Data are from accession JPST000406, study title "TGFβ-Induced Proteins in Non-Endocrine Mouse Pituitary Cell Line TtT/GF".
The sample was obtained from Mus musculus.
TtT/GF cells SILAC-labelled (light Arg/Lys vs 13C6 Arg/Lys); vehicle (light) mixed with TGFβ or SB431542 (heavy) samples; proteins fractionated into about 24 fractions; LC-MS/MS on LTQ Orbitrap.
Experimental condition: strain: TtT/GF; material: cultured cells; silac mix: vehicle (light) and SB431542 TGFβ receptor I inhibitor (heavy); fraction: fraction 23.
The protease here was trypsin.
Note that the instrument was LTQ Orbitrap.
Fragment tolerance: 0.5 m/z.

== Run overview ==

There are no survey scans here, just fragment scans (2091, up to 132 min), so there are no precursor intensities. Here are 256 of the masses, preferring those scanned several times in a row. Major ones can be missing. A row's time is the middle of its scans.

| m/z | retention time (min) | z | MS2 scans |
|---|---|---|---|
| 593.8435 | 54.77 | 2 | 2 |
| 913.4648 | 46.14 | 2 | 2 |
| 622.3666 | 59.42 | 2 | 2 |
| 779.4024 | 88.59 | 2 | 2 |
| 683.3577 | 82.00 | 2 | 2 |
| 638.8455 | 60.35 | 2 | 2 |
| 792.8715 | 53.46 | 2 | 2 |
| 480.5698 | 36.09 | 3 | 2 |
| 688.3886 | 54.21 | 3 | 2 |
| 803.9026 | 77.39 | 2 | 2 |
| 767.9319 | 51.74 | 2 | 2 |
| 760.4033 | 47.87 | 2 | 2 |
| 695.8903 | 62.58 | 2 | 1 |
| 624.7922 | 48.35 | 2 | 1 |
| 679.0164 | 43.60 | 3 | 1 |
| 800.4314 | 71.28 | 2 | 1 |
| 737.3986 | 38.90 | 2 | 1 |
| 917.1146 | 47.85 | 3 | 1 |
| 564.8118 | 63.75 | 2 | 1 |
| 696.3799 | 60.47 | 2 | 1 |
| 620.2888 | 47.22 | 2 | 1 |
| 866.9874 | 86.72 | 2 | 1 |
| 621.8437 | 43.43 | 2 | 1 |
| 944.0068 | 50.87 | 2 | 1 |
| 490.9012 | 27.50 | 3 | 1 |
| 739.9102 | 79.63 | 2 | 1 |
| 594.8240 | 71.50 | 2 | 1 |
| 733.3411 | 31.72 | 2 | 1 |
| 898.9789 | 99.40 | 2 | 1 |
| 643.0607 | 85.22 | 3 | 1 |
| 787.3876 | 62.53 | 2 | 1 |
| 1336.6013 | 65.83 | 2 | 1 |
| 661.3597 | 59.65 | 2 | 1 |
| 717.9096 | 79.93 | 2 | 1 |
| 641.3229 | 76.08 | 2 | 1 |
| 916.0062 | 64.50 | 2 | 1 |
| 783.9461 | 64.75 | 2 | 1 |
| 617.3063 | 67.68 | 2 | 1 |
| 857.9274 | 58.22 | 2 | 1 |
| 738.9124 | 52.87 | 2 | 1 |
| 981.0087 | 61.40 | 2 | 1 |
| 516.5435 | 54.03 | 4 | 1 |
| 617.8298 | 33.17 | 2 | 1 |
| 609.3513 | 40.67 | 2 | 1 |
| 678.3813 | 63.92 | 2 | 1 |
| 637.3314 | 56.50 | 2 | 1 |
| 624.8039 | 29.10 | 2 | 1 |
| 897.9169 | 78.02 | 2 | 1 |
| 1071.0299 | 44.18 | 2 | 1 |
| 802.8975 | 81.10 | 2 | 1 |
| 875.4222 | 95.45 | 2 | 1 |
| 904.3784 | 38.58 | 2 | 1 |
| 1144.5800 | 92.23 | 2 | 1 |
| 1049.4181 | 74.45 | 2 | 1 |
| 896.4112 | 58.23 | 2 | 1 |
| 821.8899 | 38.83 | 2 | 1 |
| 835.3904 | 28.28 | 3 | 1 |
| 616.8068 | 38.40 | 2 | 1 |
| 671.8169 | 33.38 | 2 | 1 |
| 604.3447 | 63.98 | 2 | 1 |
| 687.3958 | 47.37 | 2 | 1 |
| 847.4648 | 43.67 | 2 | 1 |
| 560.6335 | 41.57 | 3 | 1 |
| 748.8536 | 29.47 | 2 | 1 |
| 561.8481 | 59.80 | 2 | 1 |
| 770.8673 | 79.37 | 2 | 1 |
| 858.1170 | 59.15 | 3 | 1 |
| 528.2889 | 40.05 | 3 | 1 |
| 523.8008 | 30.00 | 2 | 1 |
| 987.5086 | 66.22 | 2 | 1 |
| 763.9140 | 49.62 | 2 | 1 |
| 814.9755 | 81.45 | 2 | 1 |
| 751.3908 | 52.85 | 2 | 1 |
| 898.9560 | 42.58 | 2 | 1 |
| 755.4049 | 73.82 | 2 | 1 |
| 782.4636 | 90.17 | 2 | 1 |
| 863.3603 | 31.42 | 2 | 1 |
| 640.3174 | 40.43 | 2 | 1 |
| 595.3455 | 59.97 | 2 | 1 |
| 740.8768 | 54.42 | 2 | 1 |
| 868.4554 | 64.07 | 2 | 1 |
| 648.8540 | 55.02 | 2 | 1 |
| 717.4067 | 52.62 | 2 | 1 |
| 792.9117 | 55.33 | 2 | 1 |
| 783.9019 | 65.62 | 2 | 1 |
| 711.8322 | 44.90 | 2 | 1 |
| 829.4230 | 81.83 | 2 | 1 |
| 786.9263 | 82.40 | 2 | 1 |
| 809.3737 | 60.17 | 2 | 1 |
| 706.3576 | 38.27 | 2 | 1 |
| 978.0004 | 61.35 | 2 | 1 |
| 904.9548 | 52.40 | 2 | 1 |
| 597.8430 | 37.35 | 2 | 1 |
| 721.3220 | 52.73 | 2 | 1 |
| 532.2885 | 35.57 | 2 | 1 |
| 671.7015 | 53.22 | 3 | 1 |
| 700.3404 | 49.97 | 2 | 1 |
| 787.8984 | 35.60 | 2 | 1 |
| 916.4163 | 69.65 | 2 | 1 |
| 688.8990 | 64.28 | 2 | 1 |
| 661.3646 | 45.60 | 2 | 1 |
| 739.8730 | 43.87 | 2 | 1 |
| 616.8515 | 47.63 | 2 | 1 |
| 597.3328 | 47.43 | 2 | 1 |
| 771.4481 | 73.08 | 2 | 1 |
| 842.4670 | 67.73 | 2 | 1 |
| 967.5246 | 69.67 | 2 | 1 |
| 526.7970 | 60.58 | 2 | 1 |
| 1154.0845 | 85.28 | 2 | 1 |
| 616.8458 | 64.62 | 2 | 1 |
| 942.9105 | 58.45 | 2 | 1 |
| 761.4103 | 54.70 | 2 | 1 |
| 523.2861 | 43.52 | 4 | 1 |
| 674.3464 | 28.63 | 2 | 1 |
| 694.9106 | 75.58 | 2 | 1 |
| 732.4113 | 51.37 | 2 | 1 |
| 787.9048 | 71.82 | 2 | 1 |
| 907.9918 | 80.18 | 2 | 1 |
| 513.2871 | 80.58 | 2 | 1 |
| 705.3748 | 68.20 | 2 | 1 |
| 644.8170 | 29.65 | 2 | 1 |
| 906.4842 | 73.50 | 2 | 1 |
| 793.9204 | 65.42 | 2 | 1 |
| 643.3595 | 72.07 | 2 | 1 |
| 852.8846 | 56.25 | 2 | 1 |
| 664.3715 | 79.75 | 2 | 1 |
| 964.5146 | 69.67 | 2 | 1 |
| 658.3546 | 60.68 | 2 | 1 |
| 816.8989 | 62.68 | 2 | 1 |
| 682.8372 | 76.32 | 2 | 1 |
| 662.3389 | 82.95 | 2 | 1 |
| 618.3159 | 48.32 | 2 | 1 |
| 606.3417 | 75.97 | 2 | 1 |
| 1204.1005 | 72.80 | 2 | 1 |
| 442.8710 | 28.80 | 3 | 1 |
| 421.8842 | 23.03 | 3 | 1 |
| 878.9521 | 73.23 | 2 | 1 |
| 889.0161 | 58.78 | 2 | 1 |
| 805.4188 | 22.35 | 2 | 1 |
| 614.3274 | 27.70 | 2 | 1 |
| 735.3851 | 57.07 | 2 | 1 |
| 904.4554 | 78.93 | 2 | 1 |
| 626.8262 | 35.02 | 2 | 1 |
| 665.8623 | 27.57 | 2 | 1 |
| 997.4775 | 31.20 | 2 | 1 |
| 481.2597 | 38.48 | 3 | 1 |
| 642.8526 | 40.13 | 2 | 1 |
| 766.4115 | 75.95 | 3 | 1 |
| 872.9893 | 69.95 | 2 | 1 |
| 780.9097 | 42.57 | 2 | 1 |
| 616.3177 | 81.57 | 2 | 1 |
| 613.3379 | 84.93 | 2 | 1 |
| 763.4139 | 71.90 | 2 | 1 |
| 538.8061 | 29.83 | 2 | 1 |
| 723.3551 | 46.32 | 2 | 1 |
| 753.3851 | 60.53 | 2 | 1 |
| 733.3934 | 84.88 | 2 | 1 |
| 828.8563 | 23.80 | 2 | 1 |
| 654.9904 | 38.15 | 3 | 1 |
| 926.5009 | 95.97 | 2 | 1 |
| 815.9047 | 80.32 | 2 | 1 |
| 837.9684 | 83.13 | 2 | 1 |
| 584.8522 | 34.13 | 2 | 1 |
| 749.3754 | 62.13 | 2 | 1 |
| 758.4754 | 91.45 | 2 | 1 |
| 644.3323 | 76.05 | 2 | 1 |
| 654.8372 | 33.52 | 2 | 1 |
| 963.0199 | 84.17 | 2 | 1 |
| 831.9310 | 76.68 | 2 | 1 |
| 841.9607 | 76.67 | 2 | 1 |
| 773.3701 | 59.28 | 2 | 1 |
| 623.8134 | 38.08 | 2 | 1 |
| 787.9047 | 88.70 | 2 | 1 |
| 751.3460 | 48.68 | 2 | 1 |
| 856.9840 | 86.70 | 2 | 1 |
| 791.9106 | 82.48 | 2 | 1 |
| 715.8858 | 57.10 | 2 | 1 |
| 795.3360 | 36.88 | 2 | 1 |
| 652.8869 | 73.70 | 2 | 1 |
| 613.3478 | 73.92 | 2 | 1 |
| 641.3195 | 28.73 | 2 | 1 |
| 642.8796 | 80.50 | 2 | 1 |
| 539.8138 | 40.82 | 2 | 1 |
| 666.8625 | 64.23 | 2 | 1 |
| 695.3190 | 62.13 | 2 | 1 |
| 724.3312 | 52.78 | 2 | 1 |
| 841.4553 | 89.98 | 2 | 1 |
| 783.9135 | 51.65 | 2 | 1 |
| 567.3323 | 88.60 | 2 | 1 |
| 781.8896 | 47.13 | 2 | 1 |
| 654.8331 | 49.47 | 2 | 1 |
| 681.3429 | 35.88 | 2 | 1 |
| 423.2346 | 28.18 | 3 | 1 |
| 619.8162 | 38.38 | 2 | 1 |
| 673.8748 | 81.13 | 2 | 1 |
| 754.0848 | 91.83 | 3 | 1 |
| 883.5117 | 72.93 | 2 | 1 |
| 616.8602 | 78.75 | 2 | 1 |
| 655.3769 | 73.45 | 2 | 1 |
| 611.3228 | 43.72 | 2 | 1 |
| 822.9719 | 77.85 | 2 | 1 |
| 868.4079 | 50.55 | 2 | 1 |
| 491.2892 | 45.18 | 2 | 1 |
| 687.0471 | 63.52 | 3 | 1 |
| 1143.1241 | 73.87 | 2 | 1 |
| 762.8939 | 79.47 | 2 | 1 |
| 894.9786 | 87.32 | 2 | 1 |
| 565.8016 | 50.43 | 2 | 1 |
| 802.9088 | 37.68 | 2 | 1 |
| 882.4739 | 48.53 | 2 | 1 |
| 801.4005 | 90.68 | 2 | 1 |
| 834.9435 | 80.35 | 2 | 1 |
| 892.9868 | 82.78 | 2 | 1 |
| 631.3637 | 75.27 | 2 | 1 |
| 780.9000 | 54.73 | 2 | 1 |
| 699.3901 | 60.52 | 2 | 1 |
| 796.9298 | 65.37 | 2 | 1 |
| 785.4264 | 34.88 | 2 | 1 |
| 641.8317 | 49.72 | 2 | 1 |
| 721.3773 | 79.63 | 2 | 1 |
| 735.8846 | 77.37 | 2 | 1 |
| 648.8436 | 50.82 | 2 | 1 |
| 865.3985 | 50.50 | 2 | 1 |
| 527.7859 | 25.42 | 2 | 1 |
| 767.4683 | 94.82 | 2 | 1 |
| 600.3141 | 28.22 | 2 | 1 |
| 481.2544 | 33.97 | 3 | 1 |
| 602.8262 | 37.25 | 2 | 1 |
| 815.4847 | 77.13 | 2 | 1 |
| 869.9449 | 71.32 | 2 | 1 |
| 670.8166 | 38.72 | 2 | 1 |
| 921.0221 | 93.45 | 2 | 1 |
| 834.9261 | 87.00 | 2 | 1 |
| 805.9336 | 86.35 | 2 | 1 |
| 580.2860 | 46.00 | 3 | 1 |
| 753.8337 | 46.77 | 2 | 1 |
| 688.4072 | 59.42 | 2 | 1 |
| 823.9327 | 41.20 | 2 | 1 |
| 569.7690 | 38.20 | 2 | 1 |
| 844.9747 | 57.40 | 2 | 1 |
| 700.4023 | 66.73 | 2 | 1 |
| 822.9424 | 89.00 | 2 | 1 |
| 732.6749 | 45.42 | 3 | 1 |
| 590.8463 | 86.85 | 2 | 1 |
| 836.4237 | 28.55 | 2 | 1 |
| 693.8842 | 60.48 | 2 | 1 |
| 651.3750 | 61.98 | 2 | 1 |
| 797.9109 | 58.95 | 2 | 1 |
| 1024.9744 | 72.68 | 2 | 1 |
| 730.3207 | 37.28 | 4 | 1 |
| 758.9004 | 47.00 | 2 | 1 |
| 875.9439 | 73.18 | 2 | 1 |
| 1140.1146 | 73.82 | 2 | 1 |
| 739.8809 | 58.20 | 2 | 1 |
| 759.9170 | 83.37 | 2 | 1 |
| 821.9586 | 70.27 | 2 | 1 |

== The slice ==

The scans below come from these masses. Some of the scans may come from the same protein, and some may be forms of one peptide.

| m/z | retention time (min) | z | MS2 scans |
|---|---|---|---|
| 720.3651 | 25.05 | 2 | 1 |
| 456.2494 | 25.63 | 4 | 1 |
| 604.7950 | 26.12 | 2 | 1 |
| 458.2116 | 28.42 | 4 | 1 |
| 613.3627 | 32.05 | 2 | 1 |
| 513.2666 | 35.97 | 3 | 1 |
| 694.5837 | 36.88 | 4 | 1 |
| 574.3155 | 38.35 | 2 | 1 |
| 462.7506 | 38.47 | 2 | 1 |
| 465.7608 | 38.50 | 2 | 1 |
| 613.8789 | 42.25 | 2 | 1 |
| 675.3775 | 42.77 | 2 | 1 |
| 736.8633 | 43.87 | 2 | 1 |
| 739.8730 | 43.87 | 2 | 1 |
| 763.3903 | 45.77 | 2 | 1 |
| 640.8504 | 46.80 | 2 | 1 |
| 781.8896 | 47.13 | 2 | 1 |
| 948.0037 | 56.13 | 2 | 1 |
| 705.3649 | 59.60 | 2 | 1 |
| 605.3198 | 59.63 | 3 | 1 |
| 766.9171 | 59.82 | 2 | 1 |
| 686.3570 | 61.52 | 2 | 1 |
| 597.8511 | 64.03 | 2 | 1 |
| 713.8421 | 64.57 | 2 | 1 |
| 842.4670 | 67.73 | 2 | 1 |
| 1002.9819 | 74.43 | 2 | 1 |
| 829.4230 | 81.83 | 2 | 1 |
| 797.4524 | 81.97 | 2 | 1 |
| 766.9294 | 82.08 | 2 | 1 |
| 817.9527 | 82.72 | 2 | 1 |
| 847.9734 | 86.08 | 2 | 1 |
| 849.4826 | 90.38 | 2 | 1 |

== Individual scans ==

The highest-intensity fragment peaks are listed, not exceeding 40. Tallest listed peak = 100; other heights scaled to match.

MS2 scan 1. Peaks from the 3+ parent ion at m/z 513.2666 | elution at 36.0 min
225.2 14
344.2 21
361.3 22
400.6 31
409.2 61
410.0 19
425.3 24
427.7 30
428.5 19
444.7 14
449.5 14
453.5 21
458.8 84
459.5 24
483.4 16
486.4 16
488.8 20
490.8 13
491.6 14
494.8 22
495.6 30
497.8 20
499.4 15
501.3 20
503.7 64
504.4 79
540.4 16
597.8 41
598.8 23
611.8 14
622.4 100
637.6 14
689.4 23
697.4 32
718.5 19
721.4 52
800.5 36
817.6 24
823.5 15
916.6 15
Sequences that fit:
1. VPHNAAVQVYDYR(+6)	90%
Fragment ions: 344.2 [y2], 361.3 [y5++], 409.2 [b8++], 425.3 [y6++], 458.8 [b9++], 501.3 [b5-H2O or y8-H2O++], 540.4 [b10++], 597.8 [b11++], 622.4 [y4], 689.4 [b7], 721.4 [y5], 817.6 [b8], 916.6 [b9]

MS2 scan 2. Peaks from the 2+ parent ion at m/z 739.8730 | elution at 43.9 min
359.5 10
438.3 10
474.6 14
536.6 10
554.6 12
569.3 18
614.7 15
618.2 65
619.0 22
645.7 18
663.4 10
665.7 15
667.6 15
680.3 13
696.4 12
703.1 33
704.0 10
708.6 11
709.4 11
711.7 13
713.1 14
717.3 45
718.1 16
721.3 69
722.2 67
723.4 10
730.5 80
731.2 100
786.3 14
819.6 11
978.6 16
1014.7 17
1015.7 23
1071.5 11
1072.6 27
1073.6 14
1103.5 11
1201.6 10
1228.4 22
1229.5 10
Sequences that fit:
1. NEYGPVLHMPTSK(+6)	99%
Fragment ions: 438.3 [y4], 569.3 [y5], 618.2 [y11++], 731.2 [parent-H2O++], 819.6 [y7], 1015.7 [y9], 1072.6 [y10], 1073.6 [y10 iso1]

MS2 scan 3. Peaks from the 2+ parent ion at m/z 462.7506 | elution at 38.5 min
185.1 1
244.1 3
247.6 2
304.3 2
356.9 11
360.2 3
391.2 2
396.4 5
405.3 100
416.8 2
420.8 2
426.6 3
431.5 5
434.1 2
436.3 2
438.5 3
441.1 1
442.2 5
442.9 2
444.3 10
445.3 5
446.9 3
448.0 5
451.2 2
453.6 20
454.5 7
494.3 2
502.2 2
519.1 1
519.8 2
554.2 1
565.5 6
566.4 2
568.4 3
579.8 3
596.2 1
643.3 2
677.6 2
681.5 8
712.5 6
Sequences that fit:
1. DPFAHLPK	99%
Fragment ions: 244.1 [y2], 356.9 [y6++], 360.2 [b3], 405.3 [y7++], 453.6 [parent-H2O++], 565.5 [y5], 566.4 [y5 iso1], 568.4 [b5], 681.5 [b6], 712.5 [y6]

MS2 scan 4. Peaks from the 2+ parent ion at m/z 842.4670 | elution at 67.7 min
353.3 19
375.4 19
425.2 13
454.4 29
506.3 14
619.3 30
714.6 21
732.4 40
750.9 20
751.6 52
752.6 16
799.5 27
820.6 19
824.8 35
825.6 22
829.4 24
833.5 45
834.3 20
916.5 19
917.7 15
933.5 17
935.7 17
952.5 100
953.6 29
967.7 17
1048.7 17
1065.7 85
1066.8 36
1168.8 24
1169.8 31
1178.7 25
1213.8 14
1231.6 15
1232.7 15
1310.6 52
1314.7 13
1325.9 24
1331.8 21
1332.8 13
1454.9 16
Sequences that fit:
1. TQEFILNSPTVTSIK(+6)	99%
Fragment ions: 353.3 [y3], 454.4 [y4], 506.3 [b4], 619.3 [b5], 714.6 [b6-H2O], 732.4 [b6], 751.6 [y7], 752.6 [y7 iso1], 820.6 [y8-H2O], 829.4 [b7-NH3], 833.5 [parent-H2O++], 916.5 [b8-NH3], 933.5 [b8], 935.7 [y9-NH3], 952.5 [y9], 953.6 [y9 iso1], 1048.7 [y10-NH3], 1065.7 [y10], 1066.8 [y10 iso1], 1178.7 [y11], 1213.8 [b11-NH3], 1314.7 [b12-NH3], 1325.9 [y12], 1331.8 [b12], 1332.8 [b12 iso1], 1454.9 [y13]

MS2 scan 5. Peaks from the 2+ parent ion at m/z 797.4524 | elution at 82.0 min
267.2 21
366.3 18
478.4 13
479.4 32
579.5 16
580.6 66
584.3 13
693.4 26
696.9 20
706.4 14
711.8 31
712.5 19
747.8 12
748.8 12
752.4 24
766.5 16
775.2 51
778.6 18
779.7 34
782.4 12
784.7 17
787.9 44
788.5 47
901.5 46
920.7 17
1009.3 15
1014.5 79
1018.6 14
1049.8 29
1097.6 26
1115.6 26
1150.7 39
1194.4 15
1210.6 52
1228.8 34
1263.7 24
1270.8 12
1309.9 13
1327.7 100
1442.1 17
Sequences that fit:
1. VAC(cam)ITEQVLTLVNK(+6)	99%
Fragment ions: 267.2 [y2], 366.3 [y3], 479.4 [y4], 580.6 [y5], 693.4 [y6], 712.5 [y12++], 747.8 [y13++], 788.5 [parent-H2O++], 901.5 [b8], 920.7 [y8], 1014.5 [b9], 1049.8 [y9], 1097.6 [b10-H2O], 1115.6 [b10], 1150.7 [y10], 1210.6 [b11-H2O], 1228.8 [b11], 1263.7 [y11], 1309.9 [b12-H2O], 1327.7 [b12], 1442.1 [b13]

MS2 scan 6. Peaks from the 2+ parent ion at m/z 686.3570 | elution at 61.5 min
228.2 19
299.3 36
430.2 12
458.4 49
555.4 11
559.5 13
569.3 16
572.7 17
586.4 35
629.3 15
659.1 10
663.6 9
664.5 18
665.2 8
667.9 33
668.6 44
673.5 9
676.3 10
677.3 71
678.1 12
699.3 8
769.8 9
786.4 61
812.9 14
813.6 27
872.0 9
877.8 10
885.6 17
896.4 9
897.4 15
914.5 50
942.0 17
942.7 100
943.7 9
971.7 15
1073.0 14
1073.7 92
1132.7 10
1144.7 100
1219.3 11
Sequences that fit:
1. IGKMGQNGQDPVK	70%
2. IGKMGQNGQPDVK	15%
Fragment ions (top candidate): 228.2 [y2-H2O], 299.3 [b3], 430.2 [b4], 458.4 [y4], 569.3 [y5-NH3], 586.4 [y5], 677.3 [parent-H2O++], 786.4 [b8], 885.6 [y8], 896.4 [b9-H2O], 897.4 [b9-NH3], 914.5 [b9], 942.7 [y9], 943.7 [y9 iso1], 1073.7 [y10]

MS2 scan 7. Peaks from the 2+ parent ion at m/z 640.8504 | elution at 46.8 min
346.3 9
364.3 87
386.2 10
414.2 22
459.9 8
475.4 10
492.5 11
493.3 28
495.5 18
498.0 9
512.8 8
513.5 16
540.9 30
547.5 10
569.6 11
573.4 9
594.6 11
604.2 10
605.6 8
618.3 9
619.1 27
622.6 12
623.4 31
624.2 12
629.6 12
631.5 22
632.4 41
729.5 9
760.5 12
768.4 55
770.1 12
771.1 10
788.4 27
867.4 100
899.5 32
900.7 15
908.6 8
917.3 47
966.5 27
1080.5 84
Sequences that fit:
1. TVNVVQFEPNK(+6)	99%
Fragment ions: 346.3 [y3-H2O], 364.3 [y3], 386.2 [a4], 414.2 [b4], 493.3 [y4], 513.5 [b5], 540.9 [y9++], 768.4 [y6], 788.4 [b7], 867.4 [y7], 899.5 [b8-H2O], 917.3 [b8], 966.5 [y8], 1080.5 [y9]

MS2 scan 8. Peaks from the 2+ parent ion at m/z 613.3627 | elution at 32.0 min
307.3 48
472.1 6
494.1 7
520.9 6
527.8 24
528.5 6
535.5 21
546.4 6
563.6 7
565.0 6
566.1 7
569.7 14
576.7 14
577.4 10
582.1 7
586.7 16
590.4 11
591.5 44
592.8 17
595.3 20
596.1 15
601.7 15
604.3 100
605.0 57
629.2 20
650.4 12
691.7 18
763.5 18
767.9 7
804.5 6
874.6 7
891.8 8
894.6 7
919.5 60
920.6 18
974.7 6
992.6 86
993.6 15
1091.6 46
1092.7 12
Sequences that fit:
1. K(+6)VTQLDLDGPK(+6)	99%
Fragment ions: 307.3 [y3 or a3], 535.5 [y5], 546.4 [y10++], 576.7 [b5], 604.3 [parent-H2O++], 650.4 [y6], 691.7 [b6], 763.5 [y7], 804.5 [b7], 874.6 [y8-NH3], 891.8 [y8], 919.5 [b8], 920.6 [b8 iso1], 974.7 [y9-H2O], 992.6 [y9], 993.6 [y9 iso1], 1091.6 [y10], 1092.7 [y10 iso1]

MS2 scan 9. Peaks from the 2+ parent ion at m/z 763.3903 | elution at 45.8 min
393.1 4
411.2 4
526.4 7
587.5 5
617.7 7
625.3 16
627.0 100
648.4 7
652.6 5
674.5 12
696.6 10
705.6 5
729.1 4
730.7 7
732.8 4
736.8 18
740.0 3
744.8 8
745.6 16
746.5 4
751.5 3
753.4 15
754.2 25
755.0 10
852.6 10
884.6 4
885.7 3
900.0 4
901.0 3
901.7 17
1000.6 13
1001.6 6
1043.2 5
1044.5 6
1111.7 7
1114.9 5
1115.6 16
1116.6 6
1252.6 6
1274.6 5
Sequences that fit:
1. SWHDVQVSTAYVK(+6)	99%
Fragment ions: 411.2 [b3], 526.4 [b4], 587.5 [y5], 625.3 [b5], 627.0 [y11++], 674.5 [y6], 753.4 [b6], 852.6 [b7], 884.6 [y8-NH3], 901.7 [y8], 1000.6 [y9], 1001.6 [y9 iso1], 1111.7 [b10], 1115.6 [y10], 1116.6 [y10 iso1], 1252.6 [y11], 1274.6 [b11]

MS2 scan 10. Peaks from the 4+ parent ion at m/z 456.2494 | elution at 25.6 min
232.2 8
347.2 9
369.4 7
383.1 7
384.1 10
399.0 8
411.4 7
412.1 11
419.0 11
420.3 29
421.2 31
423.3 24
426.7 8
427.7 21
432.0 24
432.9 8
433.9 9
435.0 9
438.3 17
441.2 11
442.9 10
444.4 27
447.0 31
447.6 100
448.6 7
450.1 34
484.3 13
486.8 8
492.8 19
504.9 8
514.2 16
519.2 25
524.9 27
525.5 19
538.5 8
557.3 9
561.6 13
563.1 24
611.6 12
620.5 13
Sequences that fit:
1. DK(+6)PHVNVGTIGHVDHGK(+6)	99%
Fragment ions: 347.2 [y3 or b3], 447.0 [y13+++], 484.3 [b4], 492.8 [y14+++ or b14+++], 620.5 [y12++]

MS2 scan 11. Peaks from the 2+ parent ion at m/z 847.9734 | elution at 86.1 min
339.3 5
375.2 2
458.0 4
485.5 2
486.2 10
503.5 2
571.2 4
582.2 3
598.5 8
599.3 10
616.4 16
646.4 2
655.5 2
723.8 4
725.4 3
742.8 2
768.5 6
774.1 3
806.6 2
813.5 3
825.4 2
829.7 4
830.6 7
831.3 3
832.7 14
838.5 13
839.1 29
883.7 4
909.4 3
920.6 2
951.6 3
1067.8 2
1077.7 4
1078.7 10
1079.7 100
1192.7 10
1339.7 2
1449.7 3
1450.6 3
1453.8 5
Sequences that fit:
1. QLNFIPVDLGSLSSAK(+6)	99%
Fragment ions: 339.3 [b3-NH3], 486.2 [b4-NH3], 598.5 [y6], 599.3 [b5-NH3], 616.4 [b5], 655.5 [y7], 768.5 [y8], 839.1 [parent-H2O++], 909.4 [b8-H2O], 1079.7 [y11], 1192.7 [y12], 1339.7 [y13]

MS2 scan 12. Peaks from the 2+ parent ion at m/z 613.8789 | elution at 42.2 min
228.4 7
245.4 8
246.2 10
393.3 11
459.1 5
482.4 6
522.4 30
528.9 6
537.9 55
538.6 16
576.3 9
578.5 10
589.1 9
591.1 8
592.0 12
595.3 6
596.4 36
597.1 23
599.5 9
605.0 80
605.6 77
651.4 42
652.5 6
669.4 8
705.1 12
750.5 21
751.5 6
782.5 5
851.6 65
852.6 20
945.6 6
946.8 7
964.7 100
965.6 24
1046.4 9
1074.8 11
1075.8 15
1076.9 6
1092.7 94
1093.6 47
Sequences that fit:
1. K(+6)QITVEELVR(+6)	99%
Fragment ions: 245.4 [b2-H2O], 246.2 [b2-NH3], 393.3 [y3], 522.4 [y4], 537.9 [y9-H2O++], 576.3 [b5], 605.0 [parent-H2O++], 651.4 [y5], 652.5 [y5 iso1], 750.5 [y6], 751.5 [y6 iso1], 851.6 [y7], 852.6 [y7 iso1], 964.7 [y8], 965.6 [y8 iso1], 1074.8 [y9-H2O], 1092.7 [y9], 1093.6 [y9 iso1]

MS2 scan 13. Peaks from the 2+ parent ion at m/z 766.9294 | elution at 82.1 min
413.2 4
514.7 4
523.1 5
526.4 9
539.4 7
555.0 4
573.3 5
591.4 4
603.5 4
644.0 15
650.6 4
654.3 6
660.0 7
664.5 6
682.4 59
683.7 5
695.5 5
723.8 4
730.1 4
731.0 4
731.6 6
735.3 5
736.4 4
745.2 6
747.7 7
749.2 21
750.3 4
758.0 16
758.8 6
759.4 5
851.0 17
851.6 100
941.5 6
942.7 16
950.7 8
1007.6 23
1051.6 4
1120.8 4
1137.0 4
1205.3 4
Sequences that fit:
1. DALLLGVPAGSNPFR(+6)	99%
Fragment ions: 413.2 [b4], 526.4 [b5], 539.4 [y4], 664.5 [b7-H2O], 682.4 [b7], 758.0 [parent-H2O++], 851.6 [y8], 950.7 [y9], 1007.6 [y10], 1120.8 [y11]

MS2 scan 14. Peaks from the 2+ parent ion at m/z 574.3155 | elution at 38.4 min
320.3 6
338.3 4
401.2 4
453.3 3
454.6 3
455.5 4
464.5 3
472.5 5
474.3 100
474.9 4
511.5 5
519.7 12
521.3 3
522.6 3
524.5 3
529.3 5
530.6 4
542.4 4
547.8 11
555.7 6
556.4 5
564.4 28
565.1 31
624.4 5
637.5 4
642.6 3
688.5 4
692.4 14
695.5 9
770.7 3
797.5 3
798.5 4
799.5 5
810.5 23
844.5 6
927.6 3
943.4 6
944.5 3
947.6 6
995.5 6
Sequences that fit:
1. SLHDALC(cam)VVK(+6)	99%
Fragment ions: 320.3 [b3-H2O], 338.3 [b3], 453.3 [b4], 474.3 [y8++], 511.5 [y4], 524.5 [b5], 565.1 [parent-H2O++], 624.4 [y5], 637.5 [b6], 695.5 [y6], 797.5 [b7], 810.5 [y7], 947.6 [y8], 995.5 [b9]

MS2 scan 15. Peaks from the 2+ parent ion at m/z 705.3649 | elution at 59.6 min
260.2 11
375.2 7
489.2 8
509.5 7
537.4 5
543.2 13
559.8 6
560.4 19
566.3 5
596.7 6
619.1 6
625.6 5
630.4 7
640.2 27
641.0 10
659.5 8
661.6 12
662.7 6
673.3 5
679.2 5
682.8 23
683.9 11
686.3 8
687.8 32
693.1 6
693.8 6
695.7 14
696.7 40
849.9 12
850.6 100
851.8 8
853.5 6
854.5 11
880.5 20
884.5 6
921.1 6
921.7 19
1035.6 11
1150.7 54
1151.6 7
Sequences that fit:
1. MQDNAPLMTALAK(+6)	99%
Fragment ions: 260.2 [b2], 375.2 [b3], 489.2 [b4], 509.5 [y5], 543.2 [b5-NH3], 560.4 [b5], 696.7 [parent-H2O++], 850.6 [y8], 851.8 [y8 iso1], 884.5 [b8-NH3], 921.7 [y9], 1035.6 [y10], 1150.7 [y11], 1151.6 [y11 iso1]

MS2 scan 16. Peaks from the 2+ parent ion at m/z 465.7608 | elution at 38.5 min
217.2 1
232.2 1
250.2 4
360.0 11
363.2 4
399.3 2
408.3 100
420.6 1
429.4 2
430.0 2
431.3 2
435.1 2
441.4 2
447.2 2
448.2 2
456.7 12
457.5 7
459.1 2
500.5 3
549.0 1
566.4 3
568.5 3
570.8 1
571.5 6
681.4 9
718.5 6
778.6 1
Compared with scan 3, this peptide measures about 6.02 Da heavier. Shared peaks include that scan's b5 and b6. Moved by the same mass, divided by the ion's charge: scan 3's y2 to 250.2, y5 to 571.5, y6 to 718.5, y7++ to 408.3.
Sequences that fit:
1. DPFAHLPK(+6)	99%
Fragment ions: 250.2 [y2], 360.0 [y6++ or b3], 363.2 [y3], 408.3 [y7++], 431.3 [b4], 456.7 [parent-H2O++], 500.5 [y4], 568.5 [b5], 571.5 [y5], 681.4 [b6], 718.5 [y6]

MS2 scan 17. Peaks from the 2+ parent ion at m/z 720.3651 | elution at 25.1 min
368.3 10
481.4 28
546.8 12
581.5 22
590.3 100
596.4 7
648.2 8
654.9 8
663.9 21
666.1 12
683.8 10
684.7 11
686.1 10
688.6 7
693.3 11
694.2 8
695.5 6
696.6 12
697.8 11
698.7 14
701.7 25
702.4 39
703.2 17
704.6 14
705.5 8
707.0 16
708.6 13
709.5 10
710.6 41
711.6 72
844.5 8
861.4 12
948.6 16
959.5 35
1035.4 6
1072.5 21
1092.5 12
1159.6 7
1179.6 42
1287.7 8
Sequences that fit:
1. IFSGSSHQDLSQK(+6)	50%
2. LFSGSSHQDLSQK(+6)	50%
Fragment ions (top candidate): 368.3 [y3], 481.4 [y4], 546.8 [y10++], 581.5 [y11-H2O++], 590.3 [y11++], 596.4 [y5], 654.9 [y12-H2O++], 663.9 [y12++], 711.6 [parent-H2O++], 861.4 [y7], 948.6 [y8], 959.5 [b9], 1035.4 [y9], 1072.5 [b10], 1092.5 [y10], 1159.6 [b11], 1179.6 [y11], 1287.7 [b12]

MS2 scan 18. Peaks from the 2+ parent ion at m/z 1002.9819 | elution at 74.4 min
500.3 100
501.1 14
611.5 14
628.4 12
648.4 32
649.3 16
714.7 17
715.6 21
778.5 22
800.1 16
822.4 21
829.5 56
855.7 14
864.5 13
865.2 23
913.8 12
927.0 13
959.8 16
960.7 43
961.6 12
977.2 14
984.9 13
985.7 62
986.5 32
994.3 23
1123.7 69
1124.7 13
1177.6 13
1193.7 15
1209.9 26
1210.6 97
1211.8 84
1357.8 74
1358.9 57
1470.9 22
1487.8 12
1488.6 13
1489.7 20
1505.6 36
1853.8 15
Sequences that fit:
1. NYEQLFSYMNSQPHLK(+6)	99%
Fragment ions: 500.3 [y4], 628.4 [y5], 648.4 [b5], 649.3 [b5 iso1], 715.6 [y6], 778.5 [b6-NH3], 800.1 [y13++], 829.5 [y7], 855.7 [y14-H2O++], 864.5 [b7-H2O or y14++], 927.0 [b15++], 960.7 [y8], 961.6 [y8 iso1], 994.3 [parent-H2O++], 1123.7 [y9], 1124.7 [y9 iso1], 1193.7 [y10-NH3], 1210.6 [y10], 1211.8 [y10 iso1], 1357.8 [y11], 1358.9 [y11 iso1], 1470.9 [y12], 1487.8 [b12-H2O], 1488.6 [b12-NH3], 1505.6 [b12]

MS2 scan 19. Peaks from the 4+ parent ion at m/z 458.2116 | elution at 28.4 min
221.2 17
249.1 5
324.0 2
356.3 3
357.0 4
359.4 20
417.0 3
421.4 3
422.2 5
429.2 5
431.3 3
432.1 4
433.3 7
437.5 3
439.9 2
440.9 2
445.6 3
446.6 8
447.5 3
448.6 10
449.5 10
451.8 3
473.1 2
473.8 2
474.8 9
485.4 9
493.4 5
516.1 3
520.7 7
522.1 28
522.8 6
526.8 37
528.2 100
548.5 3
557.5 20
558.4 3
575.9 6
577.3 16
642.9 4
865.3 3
Sequences that fit:
1. TFC(cam)HWEHDSHAQLR(+6)	99%
Fragment ions: 221.2 [a2], 249.1 [b2], 359.4 [y6++], 417.0 [y7++], 422.2 [y3], 431.3 [b6++], 446.6 [b10+++], 474.8 [y11+++], 485.4 [y8++], 493.4 [y4], 522.1 [y12-H2O+++], 528.2 [y12+++ or b4-H2O], 557.5 [b8++], 577.3 [y13+++], 642.9 [y10++]

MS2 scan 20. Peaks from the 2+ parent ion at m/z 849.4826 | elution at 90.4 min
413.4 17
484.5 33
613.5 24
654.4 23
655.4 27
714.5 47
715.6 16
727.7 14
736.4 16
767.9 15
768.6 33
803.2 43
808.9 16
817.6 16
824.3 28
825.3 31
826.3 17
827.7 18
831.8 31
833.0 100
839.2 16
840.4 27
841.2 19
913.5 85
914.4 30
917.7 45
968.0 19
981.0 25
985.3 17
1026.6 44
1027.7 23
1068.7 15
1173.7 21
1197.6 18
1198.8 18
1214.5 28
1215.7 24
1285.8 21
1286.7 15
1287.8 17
Sequences that fit:
1. ILLANFLAQTEALM(ox)K(+6)	99%
Fragment ions: 413.4 [y3], 484.5 [y4], 613.5 [y5], 654.4 [b6-H2O], 655.4 [b6-NH3], 714.5 [y6], 715.6 [y6 iso1], 736.4 [y13++], 840.4 [parent-H2O++], 913.5 [y8], 914.4 [y8 iso1], 1026.6 [y9], 1027.7 [y9 iso1], 1068.7 [b10-NH3], 1173.7 [y10], 1285.8 [b12], 1286.7 [b12 iso1], 1287.8 [y11]

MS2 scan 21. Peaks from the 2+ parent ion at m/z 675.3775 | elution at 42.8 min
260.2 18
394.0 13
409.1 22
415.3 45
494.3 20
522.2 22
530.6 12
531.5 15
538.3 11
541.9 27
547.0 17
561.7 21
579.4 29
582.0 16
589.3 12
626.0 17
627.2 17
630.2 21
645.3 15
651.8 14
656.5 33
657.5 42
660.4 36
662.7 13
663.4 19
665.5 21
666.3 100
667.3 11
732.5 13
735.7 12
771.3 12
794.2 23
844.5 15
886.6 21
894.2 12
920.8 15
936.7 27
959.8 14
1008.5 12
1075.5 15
Sequences that fit:
1. TAAAVAAQSGILDR(+6)	99%
Fragment ions: 409.1 [y3], 522.2 [y4], 538.3 [b7-H2O], 579.4 [y5], 589.3 [y12++], 771.3 [b9], 794.2 [y7]

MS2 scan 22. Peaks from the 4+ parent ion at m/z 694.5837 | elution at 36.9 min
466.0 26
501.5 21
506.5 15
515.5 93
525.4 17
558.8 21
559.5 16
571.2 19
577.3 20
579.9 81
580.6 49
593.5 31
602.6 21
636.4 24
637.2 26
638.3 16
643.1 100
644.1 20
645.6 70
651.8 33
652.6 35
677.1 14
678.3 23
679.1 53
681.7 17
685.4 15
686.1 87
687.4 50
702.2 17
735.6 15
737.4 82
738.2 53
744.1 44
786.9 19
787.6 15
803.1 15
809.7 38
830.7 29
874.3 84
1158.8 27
Sequences that fit:
1. TMHGHDHNVSSVAIMPNGDHIVSASR(+6)	99%
Fragment ions: 466.0 [b8++], 515.5 [b9++], 525.4 [y5], 558.8 [b10++], 579.9 [y11++], 602.6 [b11++], 645.6 [y12++], 651.8 [b12++], 678.3 [b13-H2O++], 679.1 [b6], 687.4 [b13++], 702.2 [y13++], 737.4 [y14++], 744.1 [b14++], 786.9 [y15++], 803.1 [y23+++], 809.7 [b15++], 830.7 [y16++], 874.3 [y17++], 1158.8 [y11]

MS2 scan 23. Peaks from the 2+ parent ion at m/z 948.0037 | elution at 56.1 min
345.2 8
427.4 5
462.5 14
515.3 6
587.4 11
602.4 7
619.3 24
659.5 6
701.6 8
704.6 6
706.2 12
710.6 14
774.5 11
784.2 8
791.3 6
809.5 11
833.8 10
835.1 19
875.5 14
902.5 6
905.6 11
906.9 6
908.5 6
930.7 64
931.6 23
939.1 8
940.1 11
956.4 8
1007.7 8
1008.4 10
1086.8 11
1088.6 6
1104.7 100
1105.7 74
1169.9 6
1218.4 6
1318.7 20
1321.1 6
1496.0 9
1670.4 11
Sequences that fit:
1. NLAYDTLPVVVHGNGPTK	90%
Fragment ions: 345.2 [y3], 462.5 [b4], 710.6 [y7], 774.5 [b7-NH3], 809.5 [y8], 908.5 [y9], 939.1 [parent-H2O++], 1007.7 [y10], 1086.8 [b10 or y11-H2O], 1104.7 [y11], 1105.7 [y11 iso1], 1318.7 [y13]

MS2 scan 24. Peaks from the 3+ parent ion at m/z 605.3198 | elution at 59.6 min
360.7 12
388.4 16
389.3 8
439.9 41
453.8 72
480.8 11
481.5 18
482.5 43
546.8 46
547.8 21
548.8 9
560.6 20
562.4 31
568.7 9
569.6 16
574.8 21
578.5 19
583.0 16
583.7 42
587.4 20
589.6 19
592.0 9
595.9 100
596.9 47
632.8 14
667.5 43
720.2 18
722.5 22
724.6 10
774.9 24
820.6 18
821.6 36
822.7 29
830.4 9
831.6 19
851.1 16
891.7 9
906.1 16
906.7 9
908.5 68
Sequences that fit:
1. HFHALGGWGELQNTIK(+6)	99%
Fragment ions: 360.7 [b7++], 453.8 [b8++], 481.5 [y4], 482.5 [b9++], 546.8 [b10++], 667.5 [b12++], 720.2 [b7], 722.5 [y6], 724.6 [b13++], 774.9 [b14++], 831.6 [b15++], 908.5 [y8]

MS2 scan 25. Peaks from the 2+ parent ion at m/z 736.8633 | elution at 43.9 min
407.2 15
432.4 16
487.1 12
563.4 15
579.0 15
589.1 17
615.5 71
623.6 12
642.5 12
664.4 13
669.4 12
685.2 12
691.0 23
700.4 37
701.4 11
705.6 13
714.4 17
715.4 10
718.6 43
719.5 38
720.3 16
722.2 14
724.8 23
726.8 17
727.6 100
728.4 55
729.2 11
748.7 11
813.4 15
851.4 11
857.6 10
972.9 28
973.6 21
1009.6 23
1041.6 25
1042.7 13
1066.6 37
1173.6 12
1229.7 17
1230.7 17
Compared with scan 2, this peptide measures about 6.02 Da lighter. Shifted by that mass: scan 2's y4 to 432.4, y5 to 563.4, y7 to 813.4, y9 to 1009.6, y10 to 1066.6.
Sequences that fit:
1. NEYGPVLHMPTSK	99%
Fragment ions: 407.2 [b3], 432.4 [y4], 563.4 [y5], 615.5 [y11++], 642.5 [b6-H2O], 700.4 [y6], 701.4 [y6 iso1], 727.6 [parent-H2O++], 813.4 [y7], 1009.6 [y9], 1041.6 [b9], 1042.7 [b9 iso1], 1066.6 [y10], 1229.7 [y11]

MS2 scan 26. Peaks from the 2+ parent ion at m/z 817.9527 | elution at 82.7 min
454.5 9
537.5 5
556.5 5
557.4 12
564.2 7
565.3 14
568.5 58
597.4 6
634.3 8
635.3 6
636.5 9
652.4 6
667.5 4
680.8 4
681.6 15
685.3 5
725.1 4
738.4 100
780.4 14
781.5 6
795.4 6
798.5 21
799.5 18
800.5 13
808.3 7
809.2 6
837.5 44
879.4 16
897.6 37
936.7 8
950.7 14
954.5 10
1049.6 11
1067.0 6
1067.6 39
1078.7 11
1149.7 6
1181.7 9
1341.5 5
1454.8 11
Sequences that fit:
1. SVLDAAQIVGLNC(cam)LR(+6)	99%
Fragment ions: 454.5 [y3], 557.4 [b6], 568.5 [y4], 667.5 [b7-H2O], 681.6 [y5], 685.3 [b7], 725.1 [y13++], 738.4 [y6], 780.4 [b8-H2O], 798.5 [b8], 837.5 [y7], 897.6 [b9], 936.7 [b10-H2O], 950.7 [y8], 954.5 [b10], 1049.6 [b11-H2O], 1067.6 [b11], 1078.7 [y9], 1149.7 [y10], 1181.7 [b12], 1454.8 [b14]

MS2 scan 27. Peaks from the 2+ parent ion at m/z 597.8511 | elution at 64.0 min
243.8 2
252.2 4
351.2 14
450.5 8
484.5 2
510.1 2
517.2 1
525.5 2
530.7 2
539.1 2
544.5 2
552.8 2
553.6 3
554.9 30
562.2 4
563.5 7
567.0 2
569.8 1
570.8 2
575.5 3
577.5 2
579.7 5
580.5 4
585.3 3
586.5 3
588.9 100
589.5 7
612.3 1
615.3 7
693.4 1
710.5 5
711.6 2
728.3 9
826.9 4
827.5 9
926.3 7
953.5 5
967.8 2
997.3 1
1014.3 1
Sequences that fit:
1. QIDQFLVVAR(+6)	99%
Fragment ions: 252.2 [y2], 351.2 [y3], 450.5 [y4], 563.5 [y5], 588.9 [parent-H2O++], 615.3 [b5-NH3], 710.5 [y6], 711.6 [y6 iso1], 728.3 [b6-NH3], 827.5 [b7-NH3], 953.5 [y8]

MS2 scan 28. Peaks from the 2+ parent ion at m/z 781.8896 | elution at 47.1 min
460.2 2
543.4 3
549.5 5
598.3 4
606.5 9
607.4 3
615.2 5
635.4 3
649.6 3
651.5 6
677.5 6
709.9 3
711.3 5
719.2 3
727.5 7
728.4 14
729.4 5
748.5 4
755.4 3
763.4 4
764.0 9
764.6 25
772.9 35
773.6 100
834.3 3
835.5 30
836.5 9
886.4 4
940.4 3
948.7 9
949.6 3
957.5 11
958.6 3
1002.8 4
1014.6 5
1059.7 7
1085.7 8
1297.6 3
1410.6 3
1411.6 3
Sequences that fit:
1. C(cam)TTDHISAAGPWLK(+6)	99%
Fragment ions: 460.2 [b4-H2O], 543.4 [y10++], 549.5 [y4], 598.3 [b5-NH3], 606.5 [y5], 607.4 [y5 iso1], 615.2 [b5], 651.5 [y12++], 677.5 [y6], 728.4 [b6], 729.4 [b6 iso1], 748.5 [y7], 772.9 [parent-H2O++], 835.5 [y8], 836.5 [y8 iso1], 886.4 [b8], 948.7 [y9], 949.6 [y9 iso1], 957.5 [b9], 958.6 [b9 iso1], 1014.6 [b10], 1085.7 [y10], 1297.6 [b12]

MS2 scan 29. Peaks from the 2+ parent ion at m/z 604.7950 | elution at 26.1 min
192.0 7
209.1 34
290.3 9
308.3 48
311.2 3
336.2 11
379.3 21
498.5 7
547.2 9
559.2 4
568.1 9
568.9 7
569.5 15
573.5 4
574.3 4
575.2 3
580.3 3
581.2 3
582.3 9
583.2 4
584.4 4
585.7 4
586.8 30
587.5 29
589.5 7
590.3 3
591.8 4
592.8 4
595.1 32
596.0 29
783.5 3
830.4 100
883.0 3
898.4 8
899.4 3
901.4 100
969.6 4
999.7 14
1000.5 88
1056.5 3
Sequences that fit:
1. AHVAPC(cam)FDASK(+6)	99%
Fragment ions: 209.1 [b2], 290.3 [b3-H2O], 308.3 [b3], 311.2 [y3], 379.3 [b4], 569.5 [y10++], 783.5 [b7], 830.4 [y7], 898.4 [b8], 899.4 [b8 iso1], 901.4 [y8], 1000.5 [y9], 1056.5 [b10]

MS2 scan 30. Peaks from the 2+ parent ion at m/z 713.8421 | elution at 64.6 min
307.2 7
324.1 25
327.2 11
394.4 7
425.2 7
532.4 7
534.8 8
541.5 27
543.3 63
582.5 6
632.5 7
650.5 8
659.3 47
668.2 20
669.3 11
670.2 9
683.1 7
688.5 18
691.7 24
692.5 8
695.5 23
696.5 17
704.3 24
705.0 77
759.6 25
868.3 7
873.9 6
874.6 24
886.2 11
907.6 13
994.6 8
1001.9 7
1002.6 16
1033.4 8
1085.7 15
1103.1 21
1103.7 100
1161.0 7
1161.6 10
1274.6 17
Sequences that fit:
1. YC(cam)TQDAFFQIK(+6)	99%
Fragment ions: 307.2 [b2-NH3], 324.1 [b2], 394.4 [y3], 425.2 [b3], 541.5 [y4], 543.3 [y9-H2O++], 632.5 [y10++], 650.5 [b5-H2O], 668.2 [b5], 688.5 [y5], 705.0 [parent-H2O++], 759.6 [y6], 868.3 [b7-H2O], 874.6 [y7], 886.2 [b7], 1002.6 [y8], 1033.4 [b8], 1085.7 [y9-H2O], 1103.7 [y9], 1161.6 [b9], 1274.6 [b10]

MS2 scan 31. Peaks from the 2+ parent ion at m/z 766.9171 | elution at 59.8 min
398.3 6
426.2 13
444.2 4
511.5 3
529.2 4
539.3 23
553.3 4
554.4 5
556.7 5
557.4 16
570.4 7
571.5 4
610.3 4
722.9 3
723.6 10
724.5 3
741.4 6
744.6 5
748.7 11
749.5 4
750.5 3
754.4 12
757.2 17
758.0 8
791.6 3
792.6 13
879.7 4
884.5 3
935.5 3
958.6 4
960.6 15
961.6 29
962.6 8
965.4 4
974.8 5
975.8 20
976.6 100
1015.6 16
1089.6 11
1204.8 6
Sequences that fit:
1. TGGLDLPSPPSGTSLK(+6)	90%
Fragment ions: 426.2 [b5-H2O], 444.2 [b5], 511.5 [y5], 539.3 [b6-H2O], 557.4 [b6], 741.4 [b8], 792.6 [y8], 879.7 [y9], 935.5 [b10], 958.6 [y10-H2O], 976.6 [y10], 1089.6 [y11], 1204.8 [y12]

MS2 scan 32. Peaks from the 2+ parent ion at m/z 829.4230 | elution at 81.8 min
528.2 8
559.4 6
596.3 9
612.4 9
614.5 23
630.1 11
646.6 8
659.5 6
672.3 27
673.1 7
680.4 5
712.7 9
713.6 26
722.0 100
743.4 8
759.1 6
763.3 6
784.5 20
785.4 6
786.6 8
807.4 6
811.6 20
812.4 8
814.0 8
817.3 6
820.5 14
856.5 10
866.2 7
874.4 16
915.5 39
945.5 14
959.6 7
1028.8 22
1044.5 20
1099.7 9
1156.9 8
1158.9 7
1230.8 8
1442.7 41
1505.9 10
Sequences that fit:
1. SQPDMAIMAVNTFVK(+6)	99%
Fragment ions: 559.4 [b5], 596.3 [y5-H2O], 612.4 [b6-H2O], 614.5 [y5], 722.0 [y13++], 743.4 [b7], 784.5 [y7], 785.4 [y7 iso1], 820.5 [parent-H2O++], 856.5 [b8-H2O], 874.4 [b8], 915.5 [y8], 945.5 [b9], 1028.8 [y9], 1044.5 [b10], 1099.7 [y10], 1230.8 [y11], 1442.7 [y13]

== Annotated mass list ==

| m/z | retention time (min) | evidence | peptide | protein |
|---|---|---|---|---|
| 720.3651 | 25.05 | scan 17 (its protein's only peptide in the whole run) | IFSGSSHQDLSQK(+6) (I or L uncertain) | Prps1 (rests on one peptide) |
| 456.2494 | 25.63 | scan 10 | DK(+6)PHVNVGTIGHVDHGK(+6) | Tufm |
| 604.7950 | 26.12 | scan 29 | AHVAPC(cam)FDASK(+6) | Flna |
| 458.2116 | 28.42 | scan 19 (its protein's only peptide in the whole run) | TFC(cam)HWEHDSHAQLR(+6) | Nrp1 (rests on one peptide) |
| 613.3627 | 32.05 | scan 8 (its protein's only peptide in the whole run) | K(+6)VTQLDLDGPK(+6) | Pdap1 (rests on one peptide) |
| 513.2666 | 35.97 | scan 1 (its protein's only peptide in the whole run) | VPHNAAVQVYDYR(+6) | Mvp (rests on one peptide) |
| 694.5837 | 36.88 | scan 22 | TMHGHDHNVSSVAIMPNGDHIVSASR(+6) | Pafah1b1 |
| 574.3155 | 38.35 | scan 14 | SLHDALC(cam)VVK(+6) | Tcp1 |
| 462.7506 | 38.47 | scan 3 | DPFAHLPK | Eef1g |
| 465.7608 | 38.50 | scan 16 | DPFAHLPK(+6) | Eef1g |
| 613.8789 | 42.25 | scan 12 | K(+6)QITVEELVR(+6) | Plec |
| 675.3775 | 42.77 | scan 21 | TAAAVAAQSGILDR(+6) | Sqor |
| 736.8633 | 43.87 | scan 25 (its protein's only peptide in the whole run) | NEYGPVLHMPTSK | Plrg1 (rests on one peptide) |
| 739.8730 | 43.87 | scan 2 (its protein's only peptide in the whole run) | NEYGPVLHMPTSK(+6) | Plrg1 (rests on one peptide) |
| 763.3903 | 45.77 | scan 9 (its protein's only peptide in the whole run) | SWHDVQVSTAYVK(+6) | Tpd52l2 (rests on one peptide) |
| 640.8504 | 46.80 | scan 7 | TVNVVQFEPNK(+6) | Gars1 |
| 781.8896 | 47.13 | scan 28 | C(cam)TTDHISAAGPWLK(+6) | Aco2 |
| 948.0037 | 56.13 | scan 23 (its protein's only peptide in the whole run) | NLAYDTLPVVVHGNGPTK | Plod1 (rests on one peptide) |
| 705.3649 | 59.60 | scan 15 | MQDNAPLMTALAK(+6) | Srpra |
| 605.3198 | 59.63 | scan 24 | HFHALGGWGELQNTIK(+6) | Lta4h |
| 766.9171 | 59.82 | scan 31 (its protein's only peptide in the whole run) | TGGLDLPSPPSGTSLK(+6) | Pcolce (rests on one peptide) |
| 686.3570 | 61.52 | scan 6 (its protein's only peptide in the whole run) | IGKMGQNGQDPVK (uncertain) | Pclo, if the peptide is right (rests on one peptide) |
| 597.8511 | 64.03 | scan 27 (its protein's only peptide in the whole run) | QIDQFLVVAR(+6) | Mta2 (or a close relative) (rests on one peptide) |
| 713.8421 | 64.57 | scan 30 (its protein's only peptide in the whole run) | YC(cam)TQDAFFQIK(+6) | Ech1 (rests on one peptide) |
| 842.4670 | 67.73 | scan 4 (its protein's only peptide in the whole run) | TQEFILNSPTVTSIK(+6) | Acox1 (rests on one peptide) |
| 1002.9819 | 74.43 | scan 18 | NYEQLFSYMNSQPHLK(+6) | Man2a1 |
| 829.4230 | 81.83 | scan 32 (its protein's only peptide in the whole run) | SQPDMAIMAVNTFVK(+6) | Ap1b1 (rests on one peptide) |
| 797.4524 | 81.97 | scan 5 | VAC(cam)ITEQVLTLVNK(+6) | Rpn1 |
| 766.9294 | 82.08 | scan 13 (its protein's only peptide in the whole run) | DALLLGVPAGSNPFR(+6) | Gng10 (rests on one peptide) |
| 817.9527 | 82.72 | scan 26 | SVLDAAQIVGLNC(cam)LR(+6) | Hsph1 |
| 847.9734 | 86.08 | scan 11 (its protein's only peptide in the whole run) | QLNFIPVDLGSLSSAK(+6) | Steap2 (rests on one peptide) |
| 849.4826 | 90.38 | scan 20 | ILLANFLAQTEALM(ox)K(+6) | Gpi |